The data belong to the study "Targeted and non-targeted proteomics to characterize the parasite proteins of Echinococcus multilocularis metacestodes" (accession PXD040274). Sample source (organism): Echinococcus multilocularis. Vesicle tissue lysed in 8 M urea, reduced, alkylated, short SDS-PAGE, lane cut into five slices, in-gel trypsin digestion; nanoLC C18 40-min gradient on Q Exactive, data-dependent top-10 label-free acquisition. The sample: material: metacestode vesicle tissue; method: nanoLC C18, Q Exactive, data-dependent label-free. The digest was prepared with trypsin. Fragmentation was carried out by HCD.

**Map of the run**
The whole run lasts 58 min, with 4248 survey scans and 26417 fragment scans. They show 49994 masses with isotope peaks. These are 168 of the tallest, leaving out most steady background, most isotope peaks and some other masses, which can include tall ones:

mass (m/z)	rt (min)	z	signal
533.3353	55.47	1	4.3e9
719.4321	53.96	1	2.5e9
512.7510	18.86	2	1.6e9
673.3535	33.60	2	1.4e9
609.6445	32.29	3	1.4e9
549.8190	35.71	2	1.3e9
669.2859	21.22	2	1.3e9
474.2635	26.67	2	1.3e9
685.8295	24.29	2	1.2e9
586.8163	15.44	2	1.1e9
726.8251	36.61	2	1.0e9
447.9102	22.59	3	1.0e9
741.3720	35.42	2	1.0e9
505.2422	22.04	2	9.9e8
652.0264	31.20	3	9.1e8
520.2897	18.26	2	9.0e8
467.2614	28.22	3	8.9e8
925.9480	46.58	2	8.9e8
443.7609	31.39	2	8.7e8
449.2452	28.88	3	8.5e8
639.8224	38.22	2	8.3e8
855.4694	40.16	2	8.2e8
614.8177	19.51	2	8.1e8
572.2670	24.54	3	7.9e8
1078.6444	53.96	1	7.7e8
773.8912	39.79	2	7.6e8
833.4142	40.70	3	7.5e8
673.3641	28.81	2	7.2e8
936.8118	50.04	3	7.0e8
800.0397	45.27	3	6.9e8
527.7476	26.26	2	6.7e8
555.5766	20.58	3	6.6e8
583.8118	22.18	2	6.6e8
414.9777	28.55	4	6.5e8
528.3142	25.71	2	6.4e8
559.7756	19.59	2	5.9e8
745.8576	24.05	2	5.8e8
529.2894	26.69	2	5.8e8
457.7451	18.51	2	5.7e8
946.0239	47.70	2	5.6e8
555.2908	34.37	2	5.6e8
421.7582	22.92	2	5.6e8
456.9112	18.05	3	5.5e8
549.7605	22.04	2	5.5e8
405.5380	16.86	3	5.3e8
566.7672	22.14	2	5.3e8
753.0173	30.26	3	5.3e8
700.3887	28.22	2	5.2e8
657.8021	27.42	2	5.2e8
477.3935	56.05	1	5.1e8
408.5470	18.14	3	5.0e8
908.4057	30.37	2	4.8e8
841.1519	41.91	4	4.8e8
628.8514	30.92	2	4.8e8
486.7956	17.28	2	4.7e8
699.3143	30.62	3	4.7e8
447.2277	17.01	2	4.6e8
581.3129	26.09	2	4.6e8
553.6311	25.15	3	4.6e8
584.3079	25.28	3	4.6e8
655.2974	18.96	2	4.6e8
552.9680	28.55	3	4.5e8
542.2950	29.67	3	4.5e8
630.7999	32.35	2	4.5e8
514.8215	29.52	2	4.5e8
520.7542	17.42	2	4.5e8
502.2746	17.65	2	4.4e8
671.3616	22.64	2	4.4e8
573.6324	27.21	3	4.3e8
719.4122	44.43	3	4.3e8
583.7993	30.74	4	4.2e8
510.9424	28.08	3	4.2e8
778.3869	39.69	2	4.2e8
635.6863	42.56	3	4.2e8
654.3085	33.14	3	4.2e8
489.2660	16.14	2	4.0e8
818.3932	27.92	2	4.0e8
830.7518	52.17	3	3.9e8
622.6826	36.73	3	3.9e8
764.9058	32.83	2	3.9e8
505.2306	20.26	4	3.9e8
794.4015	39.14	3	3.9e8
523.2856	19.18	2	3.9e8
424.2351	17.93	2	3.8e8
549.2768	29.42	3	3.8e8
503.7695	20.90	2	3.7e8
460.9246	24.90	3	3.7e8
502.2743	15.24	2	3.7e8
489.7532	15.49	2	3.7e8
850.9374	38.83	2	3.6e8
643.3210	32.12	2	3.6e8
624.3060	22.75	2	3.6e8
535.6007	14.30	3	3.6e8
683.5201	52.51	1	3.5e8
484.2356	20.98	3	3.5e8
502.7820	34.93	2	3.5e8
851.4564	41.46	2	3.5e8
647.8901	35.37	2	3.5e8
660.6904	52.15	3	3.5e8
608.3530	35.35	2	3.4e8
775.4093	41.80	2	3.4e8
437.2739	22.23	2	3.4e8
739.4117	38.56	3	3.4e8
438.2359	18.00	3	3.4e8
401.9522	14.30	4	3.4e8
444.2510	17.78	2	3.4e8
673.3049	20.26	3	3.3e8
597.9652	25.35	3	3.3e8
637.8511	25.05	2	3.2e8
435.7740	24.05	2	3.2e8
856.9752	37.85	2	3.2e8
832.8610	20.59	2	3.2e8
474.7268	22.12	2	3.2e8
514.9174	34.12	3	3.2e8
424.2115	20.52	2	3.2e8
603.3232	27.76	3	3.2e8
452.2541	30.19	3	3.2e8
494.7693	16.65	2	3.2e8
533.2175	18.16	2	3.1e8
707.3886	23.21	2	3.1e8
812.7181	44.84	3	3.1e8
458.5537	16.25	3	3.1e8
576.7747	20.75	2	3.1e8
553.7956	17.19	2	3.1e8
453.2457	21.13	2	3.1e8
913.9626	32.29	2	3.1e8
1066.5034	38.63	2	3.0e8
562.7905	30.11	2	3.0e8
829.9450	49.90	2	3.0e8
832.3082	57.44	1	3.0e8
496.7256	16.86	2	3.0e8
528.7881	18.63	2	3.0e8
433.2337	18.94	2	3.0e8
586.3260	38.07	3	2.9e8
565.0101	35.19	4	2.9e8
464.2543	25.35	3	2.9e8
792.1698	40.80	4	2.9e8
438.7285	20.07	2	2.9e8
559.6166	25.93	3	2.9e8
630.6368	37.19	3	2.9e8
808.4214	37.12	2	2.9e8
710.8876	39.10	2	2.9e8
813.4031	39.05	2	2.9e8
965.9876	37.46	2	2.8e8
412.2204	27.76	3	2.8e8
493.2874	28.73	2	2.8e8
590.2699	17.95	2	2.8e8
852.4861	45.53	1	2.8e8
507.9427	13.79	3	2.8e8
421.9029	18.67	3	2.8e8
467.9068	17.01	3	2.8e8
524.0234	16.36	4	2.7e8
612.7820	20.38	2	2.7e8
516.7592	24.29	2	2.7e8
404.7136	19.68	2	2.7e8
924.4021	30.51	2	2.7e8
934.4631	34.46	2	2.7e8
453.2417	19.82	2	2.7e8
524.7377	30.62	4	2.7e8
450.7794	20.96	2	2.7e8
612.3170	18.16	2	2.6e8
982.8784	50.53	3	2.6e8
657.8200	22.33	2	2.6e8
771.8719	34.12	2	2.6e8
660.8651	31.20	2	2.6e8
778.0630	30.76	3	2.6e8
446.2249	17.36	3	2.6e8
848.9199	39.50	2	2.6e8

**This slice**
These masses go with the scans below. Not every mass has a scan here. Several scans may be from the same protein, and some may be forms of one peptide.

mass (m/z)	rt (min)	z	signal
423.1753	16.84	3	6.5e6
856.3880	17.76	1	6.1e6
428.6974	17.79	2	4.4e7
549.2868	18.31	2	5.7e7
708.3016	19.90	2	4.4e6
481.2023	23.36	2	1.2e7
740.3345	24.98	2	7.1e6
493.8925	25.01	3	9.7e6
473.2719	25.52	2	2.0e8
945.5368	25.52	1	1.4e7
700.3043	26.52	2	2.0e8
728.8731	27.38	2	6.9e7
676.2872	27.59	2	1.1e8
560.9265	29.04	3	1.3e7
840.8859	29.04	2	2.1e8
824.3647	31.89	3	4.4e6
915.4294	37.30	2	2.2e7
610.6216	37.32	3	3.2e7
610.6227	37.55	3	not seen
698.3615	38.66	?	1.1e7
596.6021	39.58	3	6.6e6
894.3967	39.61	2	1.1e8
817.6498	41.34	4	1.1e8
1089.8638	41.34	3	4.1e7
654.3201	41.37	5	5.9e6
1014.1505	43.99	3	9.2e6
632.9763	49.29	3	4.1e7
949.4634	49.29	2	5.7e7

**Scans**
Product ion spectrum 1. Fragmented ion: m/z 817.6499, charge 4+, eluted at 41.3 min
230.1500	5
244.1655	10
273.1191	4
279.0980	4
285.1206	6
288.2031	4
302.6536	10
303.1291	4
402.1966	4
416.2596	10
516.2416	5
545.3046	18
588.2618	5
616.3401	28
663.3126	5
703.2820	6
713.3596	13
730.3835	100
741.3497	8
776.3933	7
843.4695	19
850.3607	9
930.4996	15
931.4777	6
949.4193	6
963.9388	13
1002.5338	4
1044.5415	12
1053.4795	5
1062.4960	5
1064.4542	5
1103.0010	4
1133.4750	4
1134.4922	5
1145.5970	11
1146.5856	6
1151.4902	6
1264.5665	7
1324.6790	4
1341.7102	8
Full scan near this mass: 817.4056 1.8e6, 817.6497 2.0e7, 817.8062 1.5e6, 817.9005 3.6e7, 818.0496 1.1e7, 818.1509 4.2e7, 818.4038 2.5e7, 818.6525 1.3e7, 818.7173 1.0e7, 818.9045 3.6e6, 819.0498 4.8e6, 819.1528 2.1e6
Likeliest peptide: TKNEDDFVDSLFNSAKDPVTNSINAEQLR - high
Annotation: b2 at 230.1500, int NSA at 273.1191, int TNS-H2O at 285.1206, y2 at 288.2031, int TNS at 303.1291, int SAKD at 402.1966, y3 at 416.2596, y4 at 545.3046, b5 at 588.2618, y5 at 616.3401, b6 at 703.2820, y6-NH3 at 713.3596, y6 at 730.3835, y7 at 843.4695, b7 at 850.3607, y8 at 930.4996, b8 at 949.4193, b17++ at 963.9388, y9 at 1044.5415, b19-NH3++ at 1053.4795, b9 at 1064.4542, b10-H2O at 1133.4750, y10 at 1145.5970, b10 at 1151.4902, b11 at 1264.5665, y12-NH3 at 1324.6790, y12 at 1341.7102

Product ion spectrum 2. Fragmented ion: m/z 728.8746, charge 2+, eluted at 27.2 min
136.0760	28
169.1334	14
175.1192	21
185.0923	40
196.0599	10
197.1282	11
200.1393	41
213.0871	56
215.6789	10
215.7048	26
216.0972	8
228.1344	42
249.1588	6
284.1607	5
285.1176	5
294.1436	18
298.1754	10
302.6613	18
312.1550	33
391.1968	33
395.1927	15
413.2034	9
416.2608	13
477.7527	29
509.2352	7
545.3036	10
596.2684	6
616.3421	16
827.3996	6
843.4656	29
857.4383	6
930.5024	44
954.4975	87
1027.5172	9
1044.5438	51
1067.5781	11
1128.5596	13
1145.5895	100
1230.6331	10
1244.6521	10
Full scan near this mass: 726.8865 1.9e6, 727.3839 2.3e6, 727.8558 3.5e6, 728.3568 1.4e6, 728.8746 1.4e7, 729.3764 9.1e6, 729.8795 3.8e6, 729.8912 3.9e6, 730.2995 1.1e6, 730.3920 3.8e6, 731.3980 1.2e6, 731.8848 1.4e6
Against scan 1, this peptide measures about 1810.84 Da lighter. Shared peaks include scan 1's y3, y4, y5, y7, y8, y9 and y10.
Likeliest peptide: DPVTNSINAEQLR - high
Annotation: int PV-CO at 169.1334, y1 at 175.1192, a2 at 185.0923, int PV at 197.1282, int IN-CO at 200.1393, b2 at 213.0871, int TN at 216.0972, int IN at 228.1344, a3 at 284.1607, b3-H2O at 294.1436, int PVT at 298.1754, b3 at 312.1550, b4-H2O at 395.1927, b4 at 413.2034, y3 at 416.2608, b5-H2O at 509.2352, y4 at 545.3036, b6-H2O at 596.2684, y5 at 616.3421, y7 at 843.4656, y8 at 930.5024, y9-NH3 at 1027.5172, y9 at 1044.5438, y10-NH3 at 1128.5596, y10 at 1145.5895, y11 at 1244.6521

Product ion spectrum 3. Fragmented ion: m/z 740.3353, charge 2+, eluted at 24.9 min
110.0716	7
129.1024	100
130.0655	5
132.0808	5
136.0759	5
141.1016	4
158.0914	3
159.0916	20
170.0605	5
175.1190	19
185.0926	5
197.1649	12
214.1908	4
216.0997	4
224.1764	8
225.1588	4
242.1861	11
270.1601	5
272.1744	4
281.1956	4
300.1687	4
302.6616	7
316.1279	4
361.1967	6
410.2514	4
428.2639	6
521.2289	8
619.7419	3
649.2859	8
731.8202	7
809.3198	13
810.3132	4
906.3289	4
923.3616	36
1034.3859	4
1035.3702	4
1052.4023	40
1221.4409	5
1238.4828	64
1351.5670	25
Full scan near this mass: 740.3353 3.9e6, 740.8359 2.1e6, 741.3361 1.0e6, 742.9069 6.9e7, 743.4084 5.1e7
Likeliest peptide: KLWENC[Carbamidomethyl]QC[Carbamidomethyl]WR - high
Annotation: y1-NH3 at 158.0914, immonium W at 159.0916, y1 at 175.1190, a2 at 214.1908, b2-H2O at 224.1764, b2-NH3 at 225.1588, b2 at 242.1861, int LW-CO at 272.1744, int LW at 300.1687, int WE at 316.1279, y2 at 361.1967, b3-H2O at 410.2514, b3 at 428.2639, y3 at 521.2289, y8++ at 619.7419, y4 at 649.2859, p-NH3++ at 731.8202, y5 at 809.3198, y6-NH3 at 906.3289, y6 at 923.3616, y7-H2O at 1034.3859, y7-NH3 at 1035.3702, y7 at 1052.4023, y8 at 1238.4828, y9 at 1351.5670

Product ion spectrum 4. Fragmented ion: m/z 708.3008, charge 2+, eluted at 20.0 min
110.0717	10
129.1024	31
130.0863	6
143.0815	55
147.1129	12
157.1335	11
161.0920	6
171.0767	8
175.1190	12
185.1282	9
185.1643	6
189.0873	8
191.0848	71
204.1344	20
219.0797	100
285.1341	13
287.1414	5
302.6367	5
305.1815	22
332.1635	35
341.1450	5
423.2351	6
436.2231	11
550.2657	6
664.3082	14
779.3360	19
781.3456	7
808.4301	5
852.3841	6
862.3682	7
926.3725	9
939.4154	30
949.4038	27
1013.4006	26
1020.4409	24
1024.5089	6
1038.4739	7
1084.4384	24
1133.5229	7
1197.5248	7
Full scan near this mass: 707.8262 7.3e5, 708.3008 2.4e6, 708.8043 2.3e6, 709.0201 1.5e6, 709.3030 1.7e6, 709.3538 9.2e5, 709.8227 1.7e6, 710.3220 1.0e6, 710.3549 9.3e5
Likeliest peptide: SMLASM[Oxidation]DNNMTGK - high
Annotation: y1-H2O at 129.1024, y1-NH3 at 130.0863, y1 at 147.1129, int LA-CO at 157.1335, int LA at 185.1282, a2 at 191.0848, y2 at 204.1344, b2 at 219.0797, y3 at 305.1815, b3 at 332.1635, y4 at 436.2231, y5 at 550.2657, y6 at 664.3082, y7 at 779.3360, y8-CH4SO at 862.3682, y8 at 926.3725, y9-CH4SO at 949.4038, y9 at 1013.4006, y10-CH4SO at 1020.4409, y10 at 1084.4384, y11-CH4SO at 1133.5229, y11 at 1197.5248

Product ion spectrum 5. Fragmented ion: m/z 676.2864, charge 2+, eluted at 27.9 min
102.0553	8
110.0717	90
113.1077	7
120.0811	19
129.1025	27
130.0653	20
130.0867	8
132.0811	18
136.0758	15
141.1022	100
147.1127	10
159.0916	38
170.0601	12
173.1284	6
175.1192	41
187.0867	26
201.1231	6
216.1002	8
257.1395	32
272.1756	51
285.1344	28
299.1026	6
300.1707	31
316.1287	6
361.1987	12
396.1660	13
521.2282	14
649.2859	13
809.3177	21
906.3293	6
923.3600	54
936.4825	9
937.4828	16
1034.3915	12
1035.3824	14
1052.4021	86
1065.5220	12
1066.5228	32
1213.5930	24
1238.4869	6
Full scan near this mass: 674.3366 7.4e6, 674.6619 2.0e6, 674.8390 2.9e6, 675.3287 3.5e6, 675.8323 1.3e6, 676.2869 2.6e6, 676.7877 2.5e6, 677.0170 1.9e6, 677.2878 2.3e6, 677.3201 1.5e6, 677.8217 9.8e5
Relative to scan 3, this peptide measures about 128.10 Da lighter. Recurring here: scan 3's y1, y2, y3, y4, y5, y6, y7 and y8. Shifted by that mass: that scan's b3 to 300.1707 (b2 here).
Likeliest peptide: LWENC[Carbamidomethyl]QC[Carbamidomethyl]WR - high
Annotation: immonium E at 102.0553, immonium W at 159.0916, y1 at 175.1192, a2 at 272.1756, b2 at 300.1707, int WE at 316.1287, y2 at 361.1987, y3 at 521.2282, y4 at 649.2859, y5 at 809.3177, y6-NH3 at 906.3293, y6 at 923.3600, y7-H2O at 1034.3915, y7-NH3 at 1035.3824, y7 at 1052.4021, y8 at 1238.4869

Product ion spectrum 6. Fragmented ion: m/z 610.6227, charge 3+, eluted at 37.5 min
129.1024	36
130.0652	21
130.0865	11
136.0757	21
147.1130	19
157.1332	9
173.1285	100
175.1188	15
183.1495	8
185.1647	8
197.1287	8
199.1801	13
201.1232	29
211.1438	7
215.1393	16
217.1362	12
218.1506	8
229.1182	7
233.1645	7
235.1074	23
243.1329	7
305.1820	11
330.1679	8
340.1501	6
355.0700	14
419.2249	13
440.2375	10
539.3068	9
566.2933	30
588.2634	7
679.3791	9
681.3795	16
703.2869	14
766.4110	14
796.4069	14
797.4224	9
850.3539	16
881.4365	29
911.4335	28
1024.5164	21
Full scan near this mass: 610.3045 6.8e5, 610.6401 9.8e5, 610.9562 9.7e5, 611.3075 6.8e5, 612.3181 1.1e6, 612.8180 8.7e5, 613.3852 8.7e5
Compared with scan 1, this peptide measures about 1437.72 Da lighter. Recurring here: that scan's b5, b6 and b7.
Likeliest peptide: TKNEDDFVDSLFNSAK - high
Annotation: y1-H2O at 129.1024, y1-NH3 at 130.0865, y1 at 147.1130, y2-NH3 at 201.1232, y2 at 218.1506, y3 at 305.1820, y4 at 419.2249, y5 at 566.2933, b5 at 588.2634, y6 at 679.3791, b6 at 703.2869, y7 at 766.4110, b7 at 850.3539, y8 at 881.4365
Further peaks fit a co-eluting peptide: TVELDTFLDDAAVQHR, charge 3, m/z 610.64; its peaks: y1 at 175.1188, b3 at 330.1679, y3 at 440.2375, y4 at 539.3068, y6 at 681.3795, y7 at 796.4069, y8 at 911.4335, y9 at 1024.5164

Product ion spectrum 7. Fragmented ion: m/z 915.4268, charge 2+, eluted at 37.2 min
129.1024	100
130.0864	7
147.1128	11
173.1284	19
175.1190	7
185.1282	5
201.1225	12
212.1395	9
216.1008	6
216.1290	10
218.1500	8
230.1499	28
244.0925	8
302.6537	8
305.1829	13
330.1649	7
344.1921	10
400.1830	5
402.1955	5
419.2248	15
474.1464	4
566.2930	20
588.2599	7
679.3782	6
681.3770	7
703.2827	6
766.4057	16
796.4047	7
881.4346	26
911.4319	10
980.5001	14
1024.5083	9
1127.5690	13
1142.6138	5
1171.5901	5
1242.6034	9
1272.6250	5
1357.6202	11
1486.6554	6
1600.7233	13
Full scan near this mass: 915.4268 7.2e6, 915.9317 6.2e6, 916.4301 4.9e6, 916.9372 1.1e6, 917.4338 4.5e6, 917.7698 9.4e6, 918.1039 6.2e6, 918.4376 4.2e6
The same neutral mass as scan 6, in a different charge state and at about the same time. Shared peaks include scan 6's y1, y2, y3, y4, y5, y6, y7 and y8.
Likeliest peptide: TKNEDDFVDSLFNSAK - fairly high
Annotation: y1-H2O at 129.1024, y1-NH3 at 130.0864, y1 at 147.1128, y2-NH3 at 201.1225, b2-H2O at 212.1395, y2 at 218.1500, b2 at 230.1499, int NE at 244.0925, y3 at 305.1829, b3 at 344.1921, y4-NH3 at 402.1955, y4 at 419.2248, int NEDD at 474.1464, y5 at 566.2930, b5 at 588.2599, y6 at 679.3782, b6 at 703.2827, y7 at 766.4057, y8 at 881.4346, y9 at 980.5001, y10 at 1127.5690, y11 at 1242.6034, y12 at 1357.6202, y13 at 1486.6554, y14 at 1600.7233
Further peaks fit a co-eluting peptide: TVELDTFLDDAAVQHR, charge 2, m/z 915.45; its peaks: y1 at 175.1190, b3 at 330.1649, y6 at 681.3770, y7 at 796.4047, y8 at 911.4319, y10 at 1171.5901, y11 at 1272.6250

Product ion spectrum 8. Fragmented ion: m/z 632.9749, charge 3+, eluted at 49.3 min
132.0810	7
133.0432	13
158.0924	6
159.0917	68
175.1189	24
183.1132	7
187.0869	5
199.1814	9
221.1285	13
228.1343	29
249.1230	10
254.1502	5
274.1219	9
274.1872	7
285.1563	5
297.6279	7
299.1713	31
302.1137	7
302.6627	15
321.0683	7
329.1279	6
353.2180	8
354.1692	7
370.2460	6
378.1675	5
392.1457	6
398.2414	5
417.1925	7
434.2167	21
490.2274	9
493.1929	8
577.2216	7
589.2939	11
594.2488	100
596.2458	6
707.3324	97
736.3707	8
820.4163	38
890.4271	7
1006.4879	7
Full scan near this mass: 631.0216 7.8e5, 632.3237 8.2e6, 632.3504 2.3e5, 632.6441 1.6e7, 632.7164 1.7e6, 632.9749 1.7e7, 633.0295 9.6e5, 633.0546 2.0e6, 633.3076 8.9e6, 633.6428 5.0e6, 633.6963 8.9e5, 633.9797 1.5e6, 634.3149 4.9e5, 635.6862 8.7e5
Likeliest peptide: LNAVTFEDWLIC[Carbamidomethyl]C[Carbamidomethyl]VR isolated at M+1 - high
Annotation: immonium C(cam) at 133.0432, y1-NH3 at 158.0924, immonium W at 159.0917, y1 at 175.1189, int TF-CO at 221.1285, b2 at 228.1343, int TF at 249.1230, int IC[Carbamidomethyl] at 274.1219, y2 at 274.1872, int NAV at 285.1563, y4++ at 297.6279, b3 at 299.1713, int DW at 302.1137, int C[Carbamidomethyl]C[Carbamidomethyl] at 321.0683, y5++ at 354.1692, a4 at 370.2460, int TFE at 378.1675, int FED at 392.1457, b4 at 398.2414, y3-NH3 at 417.1925, y3 at 434.2167, int TFED at 493.1929, y4-NH3 at 577.2216, y4 at 594.2488, y5 at 707.3324, y6 at 820.4163, b8 at 890.4271, y7 at 1006.4879

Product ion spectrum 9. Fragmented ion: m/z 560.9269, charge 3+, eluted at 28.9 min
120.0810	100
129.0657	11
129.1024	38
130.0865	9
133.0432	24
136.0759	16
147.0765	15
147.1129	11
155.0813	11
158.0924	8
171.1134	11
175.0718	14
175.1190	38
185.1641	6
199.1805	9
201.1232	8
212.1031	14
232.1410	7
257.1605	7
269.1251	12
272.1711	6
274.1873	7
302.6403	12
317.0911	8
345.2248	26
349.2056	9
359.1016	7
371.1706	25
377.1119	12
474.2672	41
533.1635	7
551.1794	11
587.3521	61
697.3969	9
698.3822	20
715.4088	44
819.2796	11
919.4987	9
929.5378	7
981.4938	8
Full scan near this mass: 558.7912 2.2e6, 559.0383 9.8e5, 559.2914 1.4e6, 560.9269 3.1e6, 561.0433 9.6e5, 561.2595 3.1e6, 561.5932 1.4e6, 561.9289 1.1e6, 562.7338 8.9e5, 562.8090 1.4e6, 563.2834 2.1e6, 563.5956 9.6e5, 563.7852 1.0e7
Likeliest peptide: SSC[Carbamidomethyl]TDPNGFQLEAVR - high
Annotation: immonium F at 120.0810, immonium C(cam) at 133.0432, a2 at 147.0765, y1-NH3 at 158.0924, int AV at 171.1134, b2 at 175.0718, y1 at 175.1190, int PN at 212.1031, y2-NH3 at 257.1605, int PNG at 269.1251, y2 at 274.1873, b3-H2O at 317.0911, y3 at 345.2248, y6-H2O++ at 349.2056, int C[Carbamidomethyl]TD-H2O at 359.1016, int C[Carbamidomethyl]TD at 377.1119, y4 at 474.2672, b5-H2O at 533.1635, b5 at 551.1794, y5 at 587.3521, y6-H2O at 697.3969, y6-NH3 at 698.3822, y6 at 715.4088, y8 at 919.4987

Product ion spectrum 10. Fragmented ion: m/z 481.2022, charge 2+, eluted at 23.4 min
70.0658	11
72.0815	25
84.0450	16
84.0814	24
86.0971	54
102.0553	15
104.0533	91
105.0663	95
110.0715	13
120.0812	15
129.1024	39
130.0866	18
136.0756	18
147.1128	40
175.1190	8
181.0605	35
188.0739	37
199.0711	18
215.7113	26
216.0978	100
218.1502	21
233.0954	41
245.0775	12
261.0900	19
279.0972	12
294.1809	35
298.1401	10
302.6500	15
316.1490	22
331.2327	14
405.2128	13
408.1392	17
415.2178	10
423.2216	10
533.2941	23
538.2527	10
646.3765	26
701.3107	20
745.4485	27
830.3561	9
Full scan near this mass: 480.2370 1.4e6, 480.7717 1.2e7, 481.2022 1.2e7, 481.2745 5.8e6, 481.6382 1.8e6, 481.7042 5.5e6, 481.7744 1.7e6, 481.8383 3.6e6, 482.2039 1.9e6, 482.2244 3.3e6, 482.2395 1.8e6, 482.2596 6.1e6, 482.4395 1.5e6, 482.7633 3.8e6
Likeliest peptide: MEYDEFK - high
Annotation: immonium E-H2O at 84.0450, immonium K-NH3 at 84.0814, immonium E at 102.0553, immonium M at 104.0533, immonium F at 120.0812, y1-H2O at 129.1024, y1-NH3 at 130.0866, immonium Y at 136.0756, y1 at 147.1128, a2 at 233.0954, b2 at 261.0900, y2 at 294.1809, y3-H2O at 405.2128, int EYD at 408.1392, y3 at 423.2216, y4 at 538.2527, y5 at 701.3107, y6 at 830.3561
Further peaks fit a co-eluting peptide: SQVLSDLAK, charge 2, m/z 480.77; its peaks: b2 at 216.0978, y2 at 218.1502, y3 at 331.2327, y5 at 533.2941, y6 at 646.3765, y7 at 745.4485

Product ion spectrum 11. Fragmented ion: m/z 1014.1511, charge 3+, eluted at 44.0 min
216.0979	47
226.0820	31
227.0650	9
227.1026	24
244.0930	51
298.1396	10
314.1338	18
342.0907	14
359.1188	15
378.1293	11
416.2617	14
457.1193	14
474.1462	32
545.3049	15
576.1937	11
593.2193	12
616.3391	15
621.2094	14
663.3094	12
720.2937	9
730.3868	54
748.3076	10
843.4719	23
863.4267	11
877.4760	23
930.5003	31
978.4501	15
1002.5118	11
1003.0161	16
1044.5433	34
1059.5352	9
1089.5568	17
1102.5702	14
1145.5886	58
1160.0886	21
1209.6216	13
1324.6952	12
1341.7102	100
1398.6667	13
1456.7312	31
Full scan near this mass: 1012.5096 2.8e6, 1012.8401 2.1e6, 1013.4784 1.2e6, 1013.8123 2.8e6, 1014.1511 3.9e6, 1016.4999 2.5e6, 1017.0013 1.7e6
Likeliest peptide: NEDDFVDSLFNSAKDPVTNSINAEQLR isolated at M+2 - high
Annotation: a2 at 216.0979, b2-H2O at 226.0820, b2-NH3 at 227.0650, b2 at 244.0930, b3-NH3 at 342.0907, b3 at 359.1188, int DDF at 378.1293, y3 at 416.2617, b4-NH3 at 457.1193, b4 at 474.1462, y4 at 545.3049, a5 at 593.2193, y5 at 616.3391, b5 at 621.2094, b6 at 720.2937, y6 at 730.3868, y7 at 843.4719, y8 at 930.5003, y18++ at 1002.5118, y18++ iso1 at 1003.0161, y9 at 1044.5433, y20++ at 1102.5702, y10 at 1145.5886, y21++ at 1160.0886, y22++ at 1209.6216, y12-NH3 at 1324.6952, y12 at 1341.7102, y13 at 1456.7312

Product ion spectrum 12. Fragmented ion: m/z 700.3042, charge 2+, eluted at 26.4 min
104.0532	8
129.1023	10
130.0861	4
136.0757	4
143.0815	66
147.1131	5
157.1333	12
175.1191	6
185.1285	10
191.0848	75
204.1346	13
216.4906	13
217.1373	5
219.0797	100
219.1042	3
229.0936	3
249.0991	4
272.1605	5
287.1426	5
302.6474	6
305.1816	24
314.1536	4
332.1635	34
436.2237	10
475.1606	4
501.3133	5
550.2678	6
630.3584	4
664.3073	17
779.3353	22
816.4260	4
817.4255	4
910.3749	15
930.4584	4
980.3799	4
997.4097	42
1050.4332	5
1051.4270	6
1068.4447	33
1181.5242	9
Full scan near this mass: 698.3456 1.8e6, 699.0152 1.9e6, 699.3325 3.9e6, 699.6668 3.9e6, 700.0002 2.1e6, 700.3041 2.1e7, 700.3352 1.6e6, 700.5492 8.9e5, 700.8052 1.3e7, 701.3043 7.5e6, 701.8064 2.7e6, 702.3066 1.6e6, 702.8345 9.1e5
Compared with scan 4, the neutral mass is about 15.99 Da lighter. The peaks in common include that scan's b3, y1, y2, y3, y4, y5, y6 and y7. Shifted by that mass: scan 4's y8 to 910.3749, y9 to 997.4097, y10 to 1068.4447, y11 to 1181.5242.
Likeliest peptide: SMLASMDNNMTGK - high
Annotation: immonium M at 104.0532, y1-H2O at 129.1023, y1-NH3 at 130.0861, y1 at 147.1131, int LA-CO at 157.1333, int LA at 185.1285, a2 at 191.0848, y2 at 204.1346, b2 at 219.0797, int NN at 229.0936, int LAS at 272.1605, y3 at 305.1816, b3-H2O at 314.1536, b3 at 332.1635, y4 at 436.2237, int MDNN at 475.1606, y5 at 550.2678, y6 at 664.3073, y7 at 779.3353, y8 at 910.3749, y9-NH3 at 980.3799, y9 at 997.4097, y10-H2O at 1050.4332, y10-NH3 at 1051.4270, y10 at 1068.4447, y11 at 1181.5242

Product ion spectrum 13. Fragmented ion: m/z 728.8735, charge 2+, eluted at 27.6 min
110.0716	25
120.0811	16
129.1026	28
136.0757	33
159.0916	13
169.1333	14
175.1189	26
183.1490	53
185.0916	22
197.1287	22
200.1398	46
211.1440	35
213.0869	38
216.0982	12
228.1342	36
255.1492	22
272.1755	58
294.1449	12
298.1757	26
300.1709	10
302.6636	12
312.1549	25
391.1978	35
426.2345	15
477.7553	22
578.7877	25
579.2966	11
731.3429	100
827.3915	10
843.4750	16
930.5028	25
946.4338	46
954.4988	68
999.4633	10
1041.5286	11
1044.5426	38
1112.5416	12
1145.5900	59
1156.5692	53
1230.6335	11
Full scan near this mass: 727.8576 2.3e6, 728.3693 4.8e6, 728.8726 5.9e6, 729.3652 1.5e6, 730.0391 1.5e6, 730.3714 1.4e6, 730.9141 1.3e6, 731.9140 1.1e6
The same precursor as scan 2 and at about the same time. The peaks in common include scan 2's b2, b3, y1, y7, y8, y9 and y10.
Likeliest peptide: DPVTNSINAEQLR - high
Annotation: y1 at 175.1189, a2 at 185.0916, b2 at 213.0869, b3-H2O at 294.1449, int PVT at 298.1757, b3 at 312.1549, y7 at 843.4750, y8 at 930.5028, y9 at 1044.5426, y10 at 1145.5900

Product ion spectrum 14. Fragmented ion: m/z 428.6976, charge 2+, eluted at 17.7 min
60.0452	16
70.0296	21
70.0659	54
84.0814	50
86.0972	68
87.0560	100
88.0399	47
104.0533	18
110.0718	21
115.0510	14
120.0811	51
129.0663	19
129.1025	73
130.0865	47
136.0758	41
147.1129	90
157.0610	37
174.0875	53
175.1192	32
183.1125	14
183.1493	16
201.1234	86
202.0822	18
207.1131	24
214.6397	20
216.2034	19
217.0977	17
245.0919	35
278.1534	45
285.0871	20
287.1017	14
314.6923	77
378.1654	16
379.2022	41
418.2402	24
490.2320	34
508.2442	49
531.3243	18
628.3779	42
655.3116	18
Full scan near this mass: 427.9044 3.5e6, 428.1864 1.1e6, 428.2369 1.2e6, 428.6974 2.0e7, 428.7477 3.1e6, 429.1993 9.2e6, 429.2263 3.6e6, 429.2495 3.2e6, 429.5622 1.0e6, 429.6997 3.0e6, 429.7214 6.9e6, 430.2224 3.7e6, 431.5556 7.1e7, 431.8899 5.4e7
Likeliest peptide: NSFETMK - high
Annotation: immonium S at 60.0452, immonium K-NH3 at 84.0814, a1 at 87.0560, immonium M at 104.0533, immonium F at 120.0811, y1-H2O at 129.1025, y1-NH3 at 130.0865, y1 at 147.1129, a2 at 174.0875, b2 at 202.0822, y2 at 278.1534, int FET at 378.1654, y3 at 379.2022, y4-H2O at 490.2320, y4 at 508.2442, y5 at 655.3116

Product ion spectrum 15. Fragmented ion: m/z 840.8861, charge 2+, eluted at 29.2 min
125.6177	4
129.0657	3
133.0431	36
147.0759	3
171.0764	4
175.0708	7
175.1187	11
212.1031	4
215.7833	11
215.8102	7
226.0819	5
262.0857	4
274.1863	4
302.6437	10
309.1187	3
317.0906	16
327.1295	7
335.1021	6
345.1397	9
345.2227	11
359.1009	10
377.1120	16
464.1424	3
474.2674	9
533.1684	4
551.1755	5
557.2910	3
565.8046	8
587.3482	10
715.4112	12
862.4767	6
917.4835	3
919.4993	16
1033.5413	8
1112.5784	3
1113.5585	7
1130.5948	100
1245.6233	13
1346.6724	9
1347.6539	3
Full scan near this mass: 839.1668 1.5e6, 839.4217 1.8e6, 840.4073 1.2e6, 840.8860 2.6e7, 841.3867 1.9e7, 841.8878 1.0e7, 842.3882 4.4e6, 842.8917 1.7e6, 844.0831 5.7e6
Same neutral mass as scan 9, in a different charge state and at about the same time. Recurring here: scan 9's b5, y1, y2, y3, y4, y5, y6 and y8.
Likeliest peptide: SSC[Carbamidomethyl]TDPNGFQLEAVR - high
Annotation: immonium C(cam) at 133.0431, a2 at 147.0759, b2 at 175.0708, y1 at 175.1187, int PN at 212.1031, int C[Carbamidomethyl]T at 262.0857, y2 at 274.1863, b3-H2O at 317.0906, int DPN at 327.1295, b3 at 335.1021, y3 at 345.2227, int C[Carbamidomethyl]TD-H2O at 359.1009, int C[Carbamidomethyl]TD at 377.1120, int SC[Carbamidomethyl]TD at 464.1424, y4 at 474.2674, b5-H2O at 533.1684, b5 at 551.1755, y10-NH3++ at 557.2910, y10++ at 565.8046, y5 at 587.3482, y6 at 715.4112, y7 at 862.4767, y8 at 919.4993, y9 at 1033.5413, y10-H2O at 1112.5784, y10-NH3 at 1113.5585, y10 at 1130.5948, y11 at 1245.6233, y12 at 1346.6724

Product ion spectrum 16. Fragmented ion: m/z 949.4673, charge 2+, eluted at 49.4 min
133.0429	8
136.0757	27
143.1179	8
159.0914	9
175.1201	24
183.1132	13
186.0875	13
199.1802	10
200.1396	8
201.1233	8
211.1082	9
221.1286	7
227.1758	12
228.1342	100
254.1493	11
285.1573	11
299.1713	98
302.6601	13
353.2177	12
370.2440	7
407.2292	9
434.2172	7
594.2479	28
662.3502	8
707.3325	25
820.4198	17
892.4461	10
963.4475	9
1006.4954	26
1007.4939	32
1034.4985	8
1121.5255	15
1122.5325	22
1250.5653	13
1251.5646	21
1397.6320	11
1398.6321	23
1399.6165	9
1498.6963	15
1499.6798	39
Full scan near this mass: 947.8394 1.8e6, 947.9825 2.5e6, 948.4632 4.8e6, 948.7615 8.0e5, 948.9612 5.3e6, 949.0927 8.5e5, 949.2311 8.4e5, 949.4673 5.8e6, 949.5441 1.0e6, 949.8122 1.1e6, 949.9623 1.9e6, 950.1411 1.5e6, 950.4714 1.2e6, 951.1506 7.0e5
Likeliest peptide: LNAVTFEDWLIC[Carbamidomethyl]C[Carbamidomethyl]VR isolated at M+2 - high
Annotation: immonium C(cam) at 133.0429, immonium W at 159.0914, y1 at 175.1201, int VT-H2O at 183.1132, int NA at 186.0875, int LI-CO at 199.1802, a2 at 200.1396, int VT at 201.1233, b2-NH3 at 211.1082, int LI at 227.1758, b2 at 228.1342, int NAV at 285.1573, b3 at 299.1713, y3 at 434.2172, y4 at 594.2479, y5 at 707.3325, y6 at 820.4198, y7 at 1006.4954, y7 iso1 at 1007.4939, y8 at 1121.5255, y8 iso1 at 1122.5325, y9 at 1250.5653, y9 iso1 at 1251.5646, y10 at 1397.6320, y10 iso1 at 1398.6321

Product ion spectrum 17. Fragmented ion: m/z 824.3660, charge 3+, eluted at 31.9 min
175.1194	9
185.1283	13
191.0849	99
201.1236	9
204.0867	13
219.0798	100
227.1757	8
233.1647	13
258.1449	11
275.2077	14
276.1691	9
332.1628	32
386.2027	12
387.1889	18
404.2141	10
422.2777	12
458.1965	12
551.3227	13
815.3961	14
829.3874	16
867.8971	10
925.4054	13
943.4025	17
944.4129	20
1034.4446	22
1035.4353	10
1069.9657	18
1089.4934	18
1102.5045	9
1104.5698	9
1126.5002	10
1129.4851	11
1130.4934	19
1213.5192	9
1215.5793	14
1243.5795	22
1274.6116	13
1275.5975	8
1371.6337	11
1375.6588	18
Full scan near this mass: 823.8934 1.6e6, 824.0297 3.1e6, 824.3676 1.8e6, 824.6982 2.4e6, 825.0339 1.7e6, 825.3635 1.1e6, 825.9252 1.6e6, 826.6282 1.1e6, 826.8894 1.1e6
Likeliest peptide: SMLASMDNNMTGKMEYDEFKK isolated at M+1 - high
Annotation: int LA at 185.1283, a2 at 191.0849, b2 at 219.0798, y2 at 275.2077, int FK at 276.1691, b3 at 332.1628, y3 at 422.2777, y4 at 551.3227, y14++ at 867.8971, y15++ at 925.4054, y17++ at 1034.4446, y18++ at 1069.9657, y8 at 1089.4934, y19++ at 1126.5002, y10 at 1274.6116, y11 at 1375.6588

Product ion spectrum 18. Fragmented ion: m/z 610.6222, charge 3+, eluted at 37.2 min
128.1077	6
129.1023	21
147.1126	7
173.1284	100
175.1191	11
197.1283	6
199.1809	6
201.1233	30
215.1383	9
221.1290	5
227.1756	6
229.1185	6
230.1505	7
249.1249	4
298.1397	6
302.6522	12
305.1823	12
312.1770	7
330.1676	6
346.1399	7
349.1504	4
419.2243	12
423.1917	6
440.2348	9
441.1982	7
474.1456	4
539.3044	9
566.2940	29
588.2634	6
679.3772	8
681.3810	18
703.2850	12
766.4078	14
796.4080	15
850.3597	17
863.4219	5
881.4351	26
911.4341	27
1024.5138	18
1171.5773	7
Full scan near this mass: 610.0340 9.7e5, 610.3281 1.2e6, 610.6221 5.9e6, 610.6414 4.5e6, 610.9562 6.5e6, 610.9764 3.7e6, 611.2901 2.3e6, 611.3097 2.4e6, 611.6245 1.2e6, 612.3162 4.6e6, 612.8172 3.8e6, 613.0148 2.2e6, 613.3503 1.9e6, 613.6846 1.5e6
Same precursor as scan 6 and at about the same time. Shared peaks include that scan's b7, y1, y3, y4, y5, y6, y7 and y8.
Likeliest peptide: TKNEDDFVDSLFNSAK - high
Annotation: y1-H2O at 129.1023, y1 at 147.1126, y2-NH3 at 201.1233, b2 at 230.1505, y3 at 305.1823, int FNS at 349.1504, y4 at 419.2243, int NEDD at 474.1456, y5 at 566.2940, b5 at 588.2634, y6 at 679.3772, b6 at 703.2850, y7 at 766.4078, b7 at 850.3597, y8-H2O at 863.4219, y8 at 881.4351
Further peaks fit a co-eluting peptide: TVELDTFLDDAAVQHR, charge 3, m/z 610.64; its peaks: y1 at 175.1191, y2 at 312.1770, b3 at 330.1676, y3 at 440.2348, y4 at 539.3044, y6 at 681.3810, y7 at 796.4080, y8 at 911.4341, y9 at 1024.5138, y10 at 1171.5773

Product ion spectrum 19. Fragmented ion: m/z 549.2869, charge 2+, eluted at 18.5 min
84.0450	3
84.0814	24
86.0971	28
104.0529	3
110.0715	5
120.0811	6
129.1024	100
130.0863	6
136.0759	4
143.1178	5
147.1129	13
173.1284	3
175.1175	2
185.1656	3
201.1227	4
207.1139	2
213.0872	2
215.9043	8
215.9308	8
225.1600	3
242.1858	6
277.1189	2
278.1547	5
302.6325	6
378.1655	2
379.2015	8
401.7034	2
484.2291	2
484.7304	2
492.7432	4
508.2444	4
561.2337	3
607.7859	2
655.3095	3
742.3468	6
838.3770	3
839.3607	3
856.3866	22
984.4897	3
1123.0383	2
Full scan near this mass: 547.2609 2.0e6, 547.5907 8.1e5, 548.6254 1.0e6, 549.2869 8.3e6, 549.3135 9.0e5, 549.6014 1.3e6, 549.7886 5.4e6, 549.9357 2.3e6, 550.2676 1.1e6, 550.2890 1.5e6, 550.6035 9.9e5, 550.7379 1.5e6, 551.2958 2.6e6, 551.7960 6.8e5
Compared with scan 14, this peptide measures about 241.18 Da heavier. The peaks in common include scan 14's y1, y2, y3, y4 and y5.
Likeliest peptide: LKNSFETMK - high
Annotation: immonium E-H2O at 84.0450, immonium K-NH3 at 84.0814, immonium L/I at 86.0971, immonium M at 104.0529, immonium F at 120.0811, y1-H2O at 129.1024, y1-NH3 at 130.0863, y1 at 147.1129, b2-NH3 at 225.1600, b2 at 242.1858, int FE at 277.1189, y2 at 278.1547, int FET at 378.1655, y3 at 379.2015, b7-H2O++ at 401.7034, y8-NH3++ at 484.2291, y8++ at 492.7432, y4 at 508.2444, y5 at 655.3095, y6 at 742.3468, y7-H2O at 838.3770, y7-NH3 at 839.3607, y7 at 856.3866, y8 at 984.4897

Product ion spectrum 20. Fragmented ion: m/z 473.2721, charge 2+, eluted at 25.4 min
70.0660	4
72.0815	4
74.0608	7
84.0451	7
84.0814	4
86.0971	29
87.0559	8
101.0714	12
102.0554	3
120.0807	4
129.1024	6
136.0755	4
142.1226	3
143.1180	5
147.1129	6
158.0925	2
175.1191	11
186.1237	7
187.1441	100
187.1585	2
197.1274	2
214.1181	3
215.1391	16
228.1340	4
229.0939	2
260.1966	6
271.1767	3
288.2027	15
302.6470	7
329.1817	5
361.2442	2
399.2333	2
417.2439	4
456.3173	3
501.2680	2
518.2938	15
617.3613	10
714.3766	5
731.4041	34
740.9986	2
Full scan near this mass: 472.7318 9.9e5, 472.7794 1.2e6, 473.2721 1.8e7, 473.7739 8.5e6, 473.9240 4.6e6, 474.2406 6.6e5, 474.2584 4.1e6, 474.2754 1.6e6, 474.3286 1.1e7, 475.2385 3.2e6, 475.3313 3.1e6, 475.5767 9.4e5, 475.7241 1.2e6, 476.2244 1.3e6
Likeliest peptide: TLNVTELR - high
Annotation: immonium V at 72.0815, a1 at 74.0608, immonium E-H2O at 84.0451, immonium L/I at 86.0971, immonium N at 87.0559, immonium E at 102.0554, y1-NH3 at 158.0925, y1 at 175.1191, int NV-CO at 186.1237, a2 at 187.1441, b2-H2O at 197.1274, int NV at 214.1181, b2 at 215.1391, int LN at 228.1340, y2-NH3 at 271.1767, y2 at 288.2027, b3 at 329.1817, y3-H2O at 399.2333, y3 at 417.2439, y4-NH3 at 501.2680, y4 at 518.2938, y5 at 617.3613, y6-NH3 at 714.3766, y6 at 731.4041

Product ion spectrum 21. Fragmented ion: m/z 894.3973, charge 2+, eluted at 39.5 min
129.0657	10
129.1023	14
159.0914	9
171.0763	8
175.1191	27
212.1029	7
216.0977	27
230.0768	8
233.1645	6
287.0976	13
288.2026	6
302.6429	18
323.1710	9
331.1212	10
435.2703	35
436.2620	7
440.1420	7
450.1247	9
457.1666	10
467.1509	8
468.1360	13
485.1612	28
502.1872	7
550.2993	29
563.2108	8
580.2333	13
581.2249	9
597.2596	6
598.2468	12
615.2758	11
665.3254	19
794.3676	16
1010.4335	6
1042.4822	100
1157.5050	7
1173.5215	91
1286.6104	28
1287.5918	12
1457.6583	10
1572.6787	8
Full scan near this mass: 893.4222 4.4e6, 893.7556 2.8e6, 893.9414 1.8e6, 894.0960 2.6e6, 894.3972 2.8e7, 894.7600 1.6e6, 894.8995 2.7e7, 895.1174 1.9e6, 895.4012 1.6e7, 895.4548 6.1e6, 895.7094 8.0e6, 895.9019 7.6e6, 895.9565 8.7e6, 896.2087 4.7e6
Likeliest peptide: TNDGNLMFTEDDFLR - high
Annotation: y1 at 175.1191, b2 at 216.0977, int ND at 230.0768, int NDG at 287.0976, y2 at 288.2026, b3 at 331.1212, y3 at 435.2703, b5-NH3 at 485.1612, b5 at 502.1872, y4 at 550.2993, b6-H2O at 597.2596, b6-NH3 at 598.2468, b6 at 615.2758, y5 at 665.3254, y6 at 794.3676, y8 at 1042.4822, y9 at 1173.5215, y10 at 1286.6104, y12 at 1457.6583, y13 at 1572.6787

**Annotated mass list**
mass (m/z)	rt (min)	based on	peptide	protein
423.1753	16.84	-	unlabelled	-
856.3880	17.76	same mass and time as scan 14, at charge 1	NSFETMK	Calpain (A0A068YBR8)
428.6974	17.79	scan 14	NSFETMK	Calpain (A0A068YBR8)
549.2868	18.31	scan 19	LKNSFETMK	Calpain (A0A068YBR8)
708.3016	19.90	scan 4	SMLASM[Oxidation]DNNMTGK	Calpain (A0A068YBR8)
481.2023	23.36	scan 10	MEYDEFK	Calpain (A0A068YBR8)
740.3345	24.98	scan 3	KLWENC[Carbamidomethyl]QC[Carbamidomethyl]WR	Calpain (A0A068YBR8)
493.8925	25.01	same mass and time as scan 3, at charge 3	KLWENC[Carbamidomethyl]QC[Carbamidomethyl]WR	Calpain (A0A068YBR8)
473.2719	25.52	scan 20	TLNVTELR	Calpain (A0A068YBR8)
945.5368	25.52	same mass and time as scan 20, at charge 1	TLNVTELR	Calpain (A0A068YBR8)
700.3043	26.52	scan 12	SMLASMDNNMTGK	Calpain (A0A068YBR8)
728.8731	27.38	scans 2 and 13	DPVTNSINAEQLR	Calpain (A0A068YBR8)
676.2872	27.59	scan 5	LWENC[Carbamidomethyl]QC[Carbamidomethyl]WR	Calpain (A0A068YBR8)
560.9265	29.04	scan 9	SSC[Carbamidomethyl]TDPNGFQLEAVR	Calpain (A0A068YBR8)
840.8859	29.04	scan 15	SSC[Carbamidomethyl]TDPNGFQLEAVR	Calpain (A0A068YBR8)
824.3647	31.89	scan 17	SMLASMDNNMTGKMEYDEFKK isolated at M+1	Calpain (A0A068YBR8)
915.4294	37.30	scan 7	TKNEDDFVDSLFNSAK	Calpain (A0A068YBR8)
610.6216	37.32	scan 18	TKNEDDFVDSLFNSAK	Calpain (A0A068YBR8)
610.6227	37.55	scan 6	TKNEDDFVDSLFNSAK	Calpain (A0A068YBR8)
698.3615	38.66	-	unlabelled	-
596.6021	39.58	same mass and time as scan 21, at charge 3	TNDGNLMFTEDDFLR	Calpain (A0A068YBR8)
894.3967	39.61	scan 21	TNDGNLMFTEDDFLR	Calpain (A0A068YBR8)
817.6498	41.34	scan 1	TKNEDDFVDSLFNSAKDPVTNSINAEQLR	Calpain (A0A068YBR8)
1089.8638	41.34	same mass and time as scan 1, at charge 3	TKNEDDFVDSLFNSAKDPVTNSINAEQLR	Calpain (A0A068YBR8)
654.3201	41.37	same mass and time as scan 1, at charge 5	TKNEDDFVDSLFNSAKDPVTNSINAEQLR	Calpain (A0A068YBR8)
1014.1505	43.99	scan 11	NEDDFVDSLFNSAKDPVTNSINAEQLR isolated at M+2	Calpain (A0A068YBR8)
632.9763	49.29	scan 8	LNAVTFEDWLIC[Carbamidomethyl]C[Carbamidomethyl]VR isolated at M+1	Calpain (A0A068YBR8)
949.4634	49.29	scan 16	LNAVTFEDWLIC[Carbamidomethyl]C[Carbamidomethyl]VR isolated at M+2	Calpain (A0A068YBR8)

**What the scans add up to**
- Scans 1, 2, 3, 4, 5, 6, 7, 8, 9, 10, 11, 12, 13, 14, 15, 16, 17, 18, 19, 20 and 21: 15 peptides of Calpain (EmuJ_000719700, A0A068YBR8). These scans cover residues 578-606, 616-660, 673-680, 707-730 and 735-749 of its 754 residues.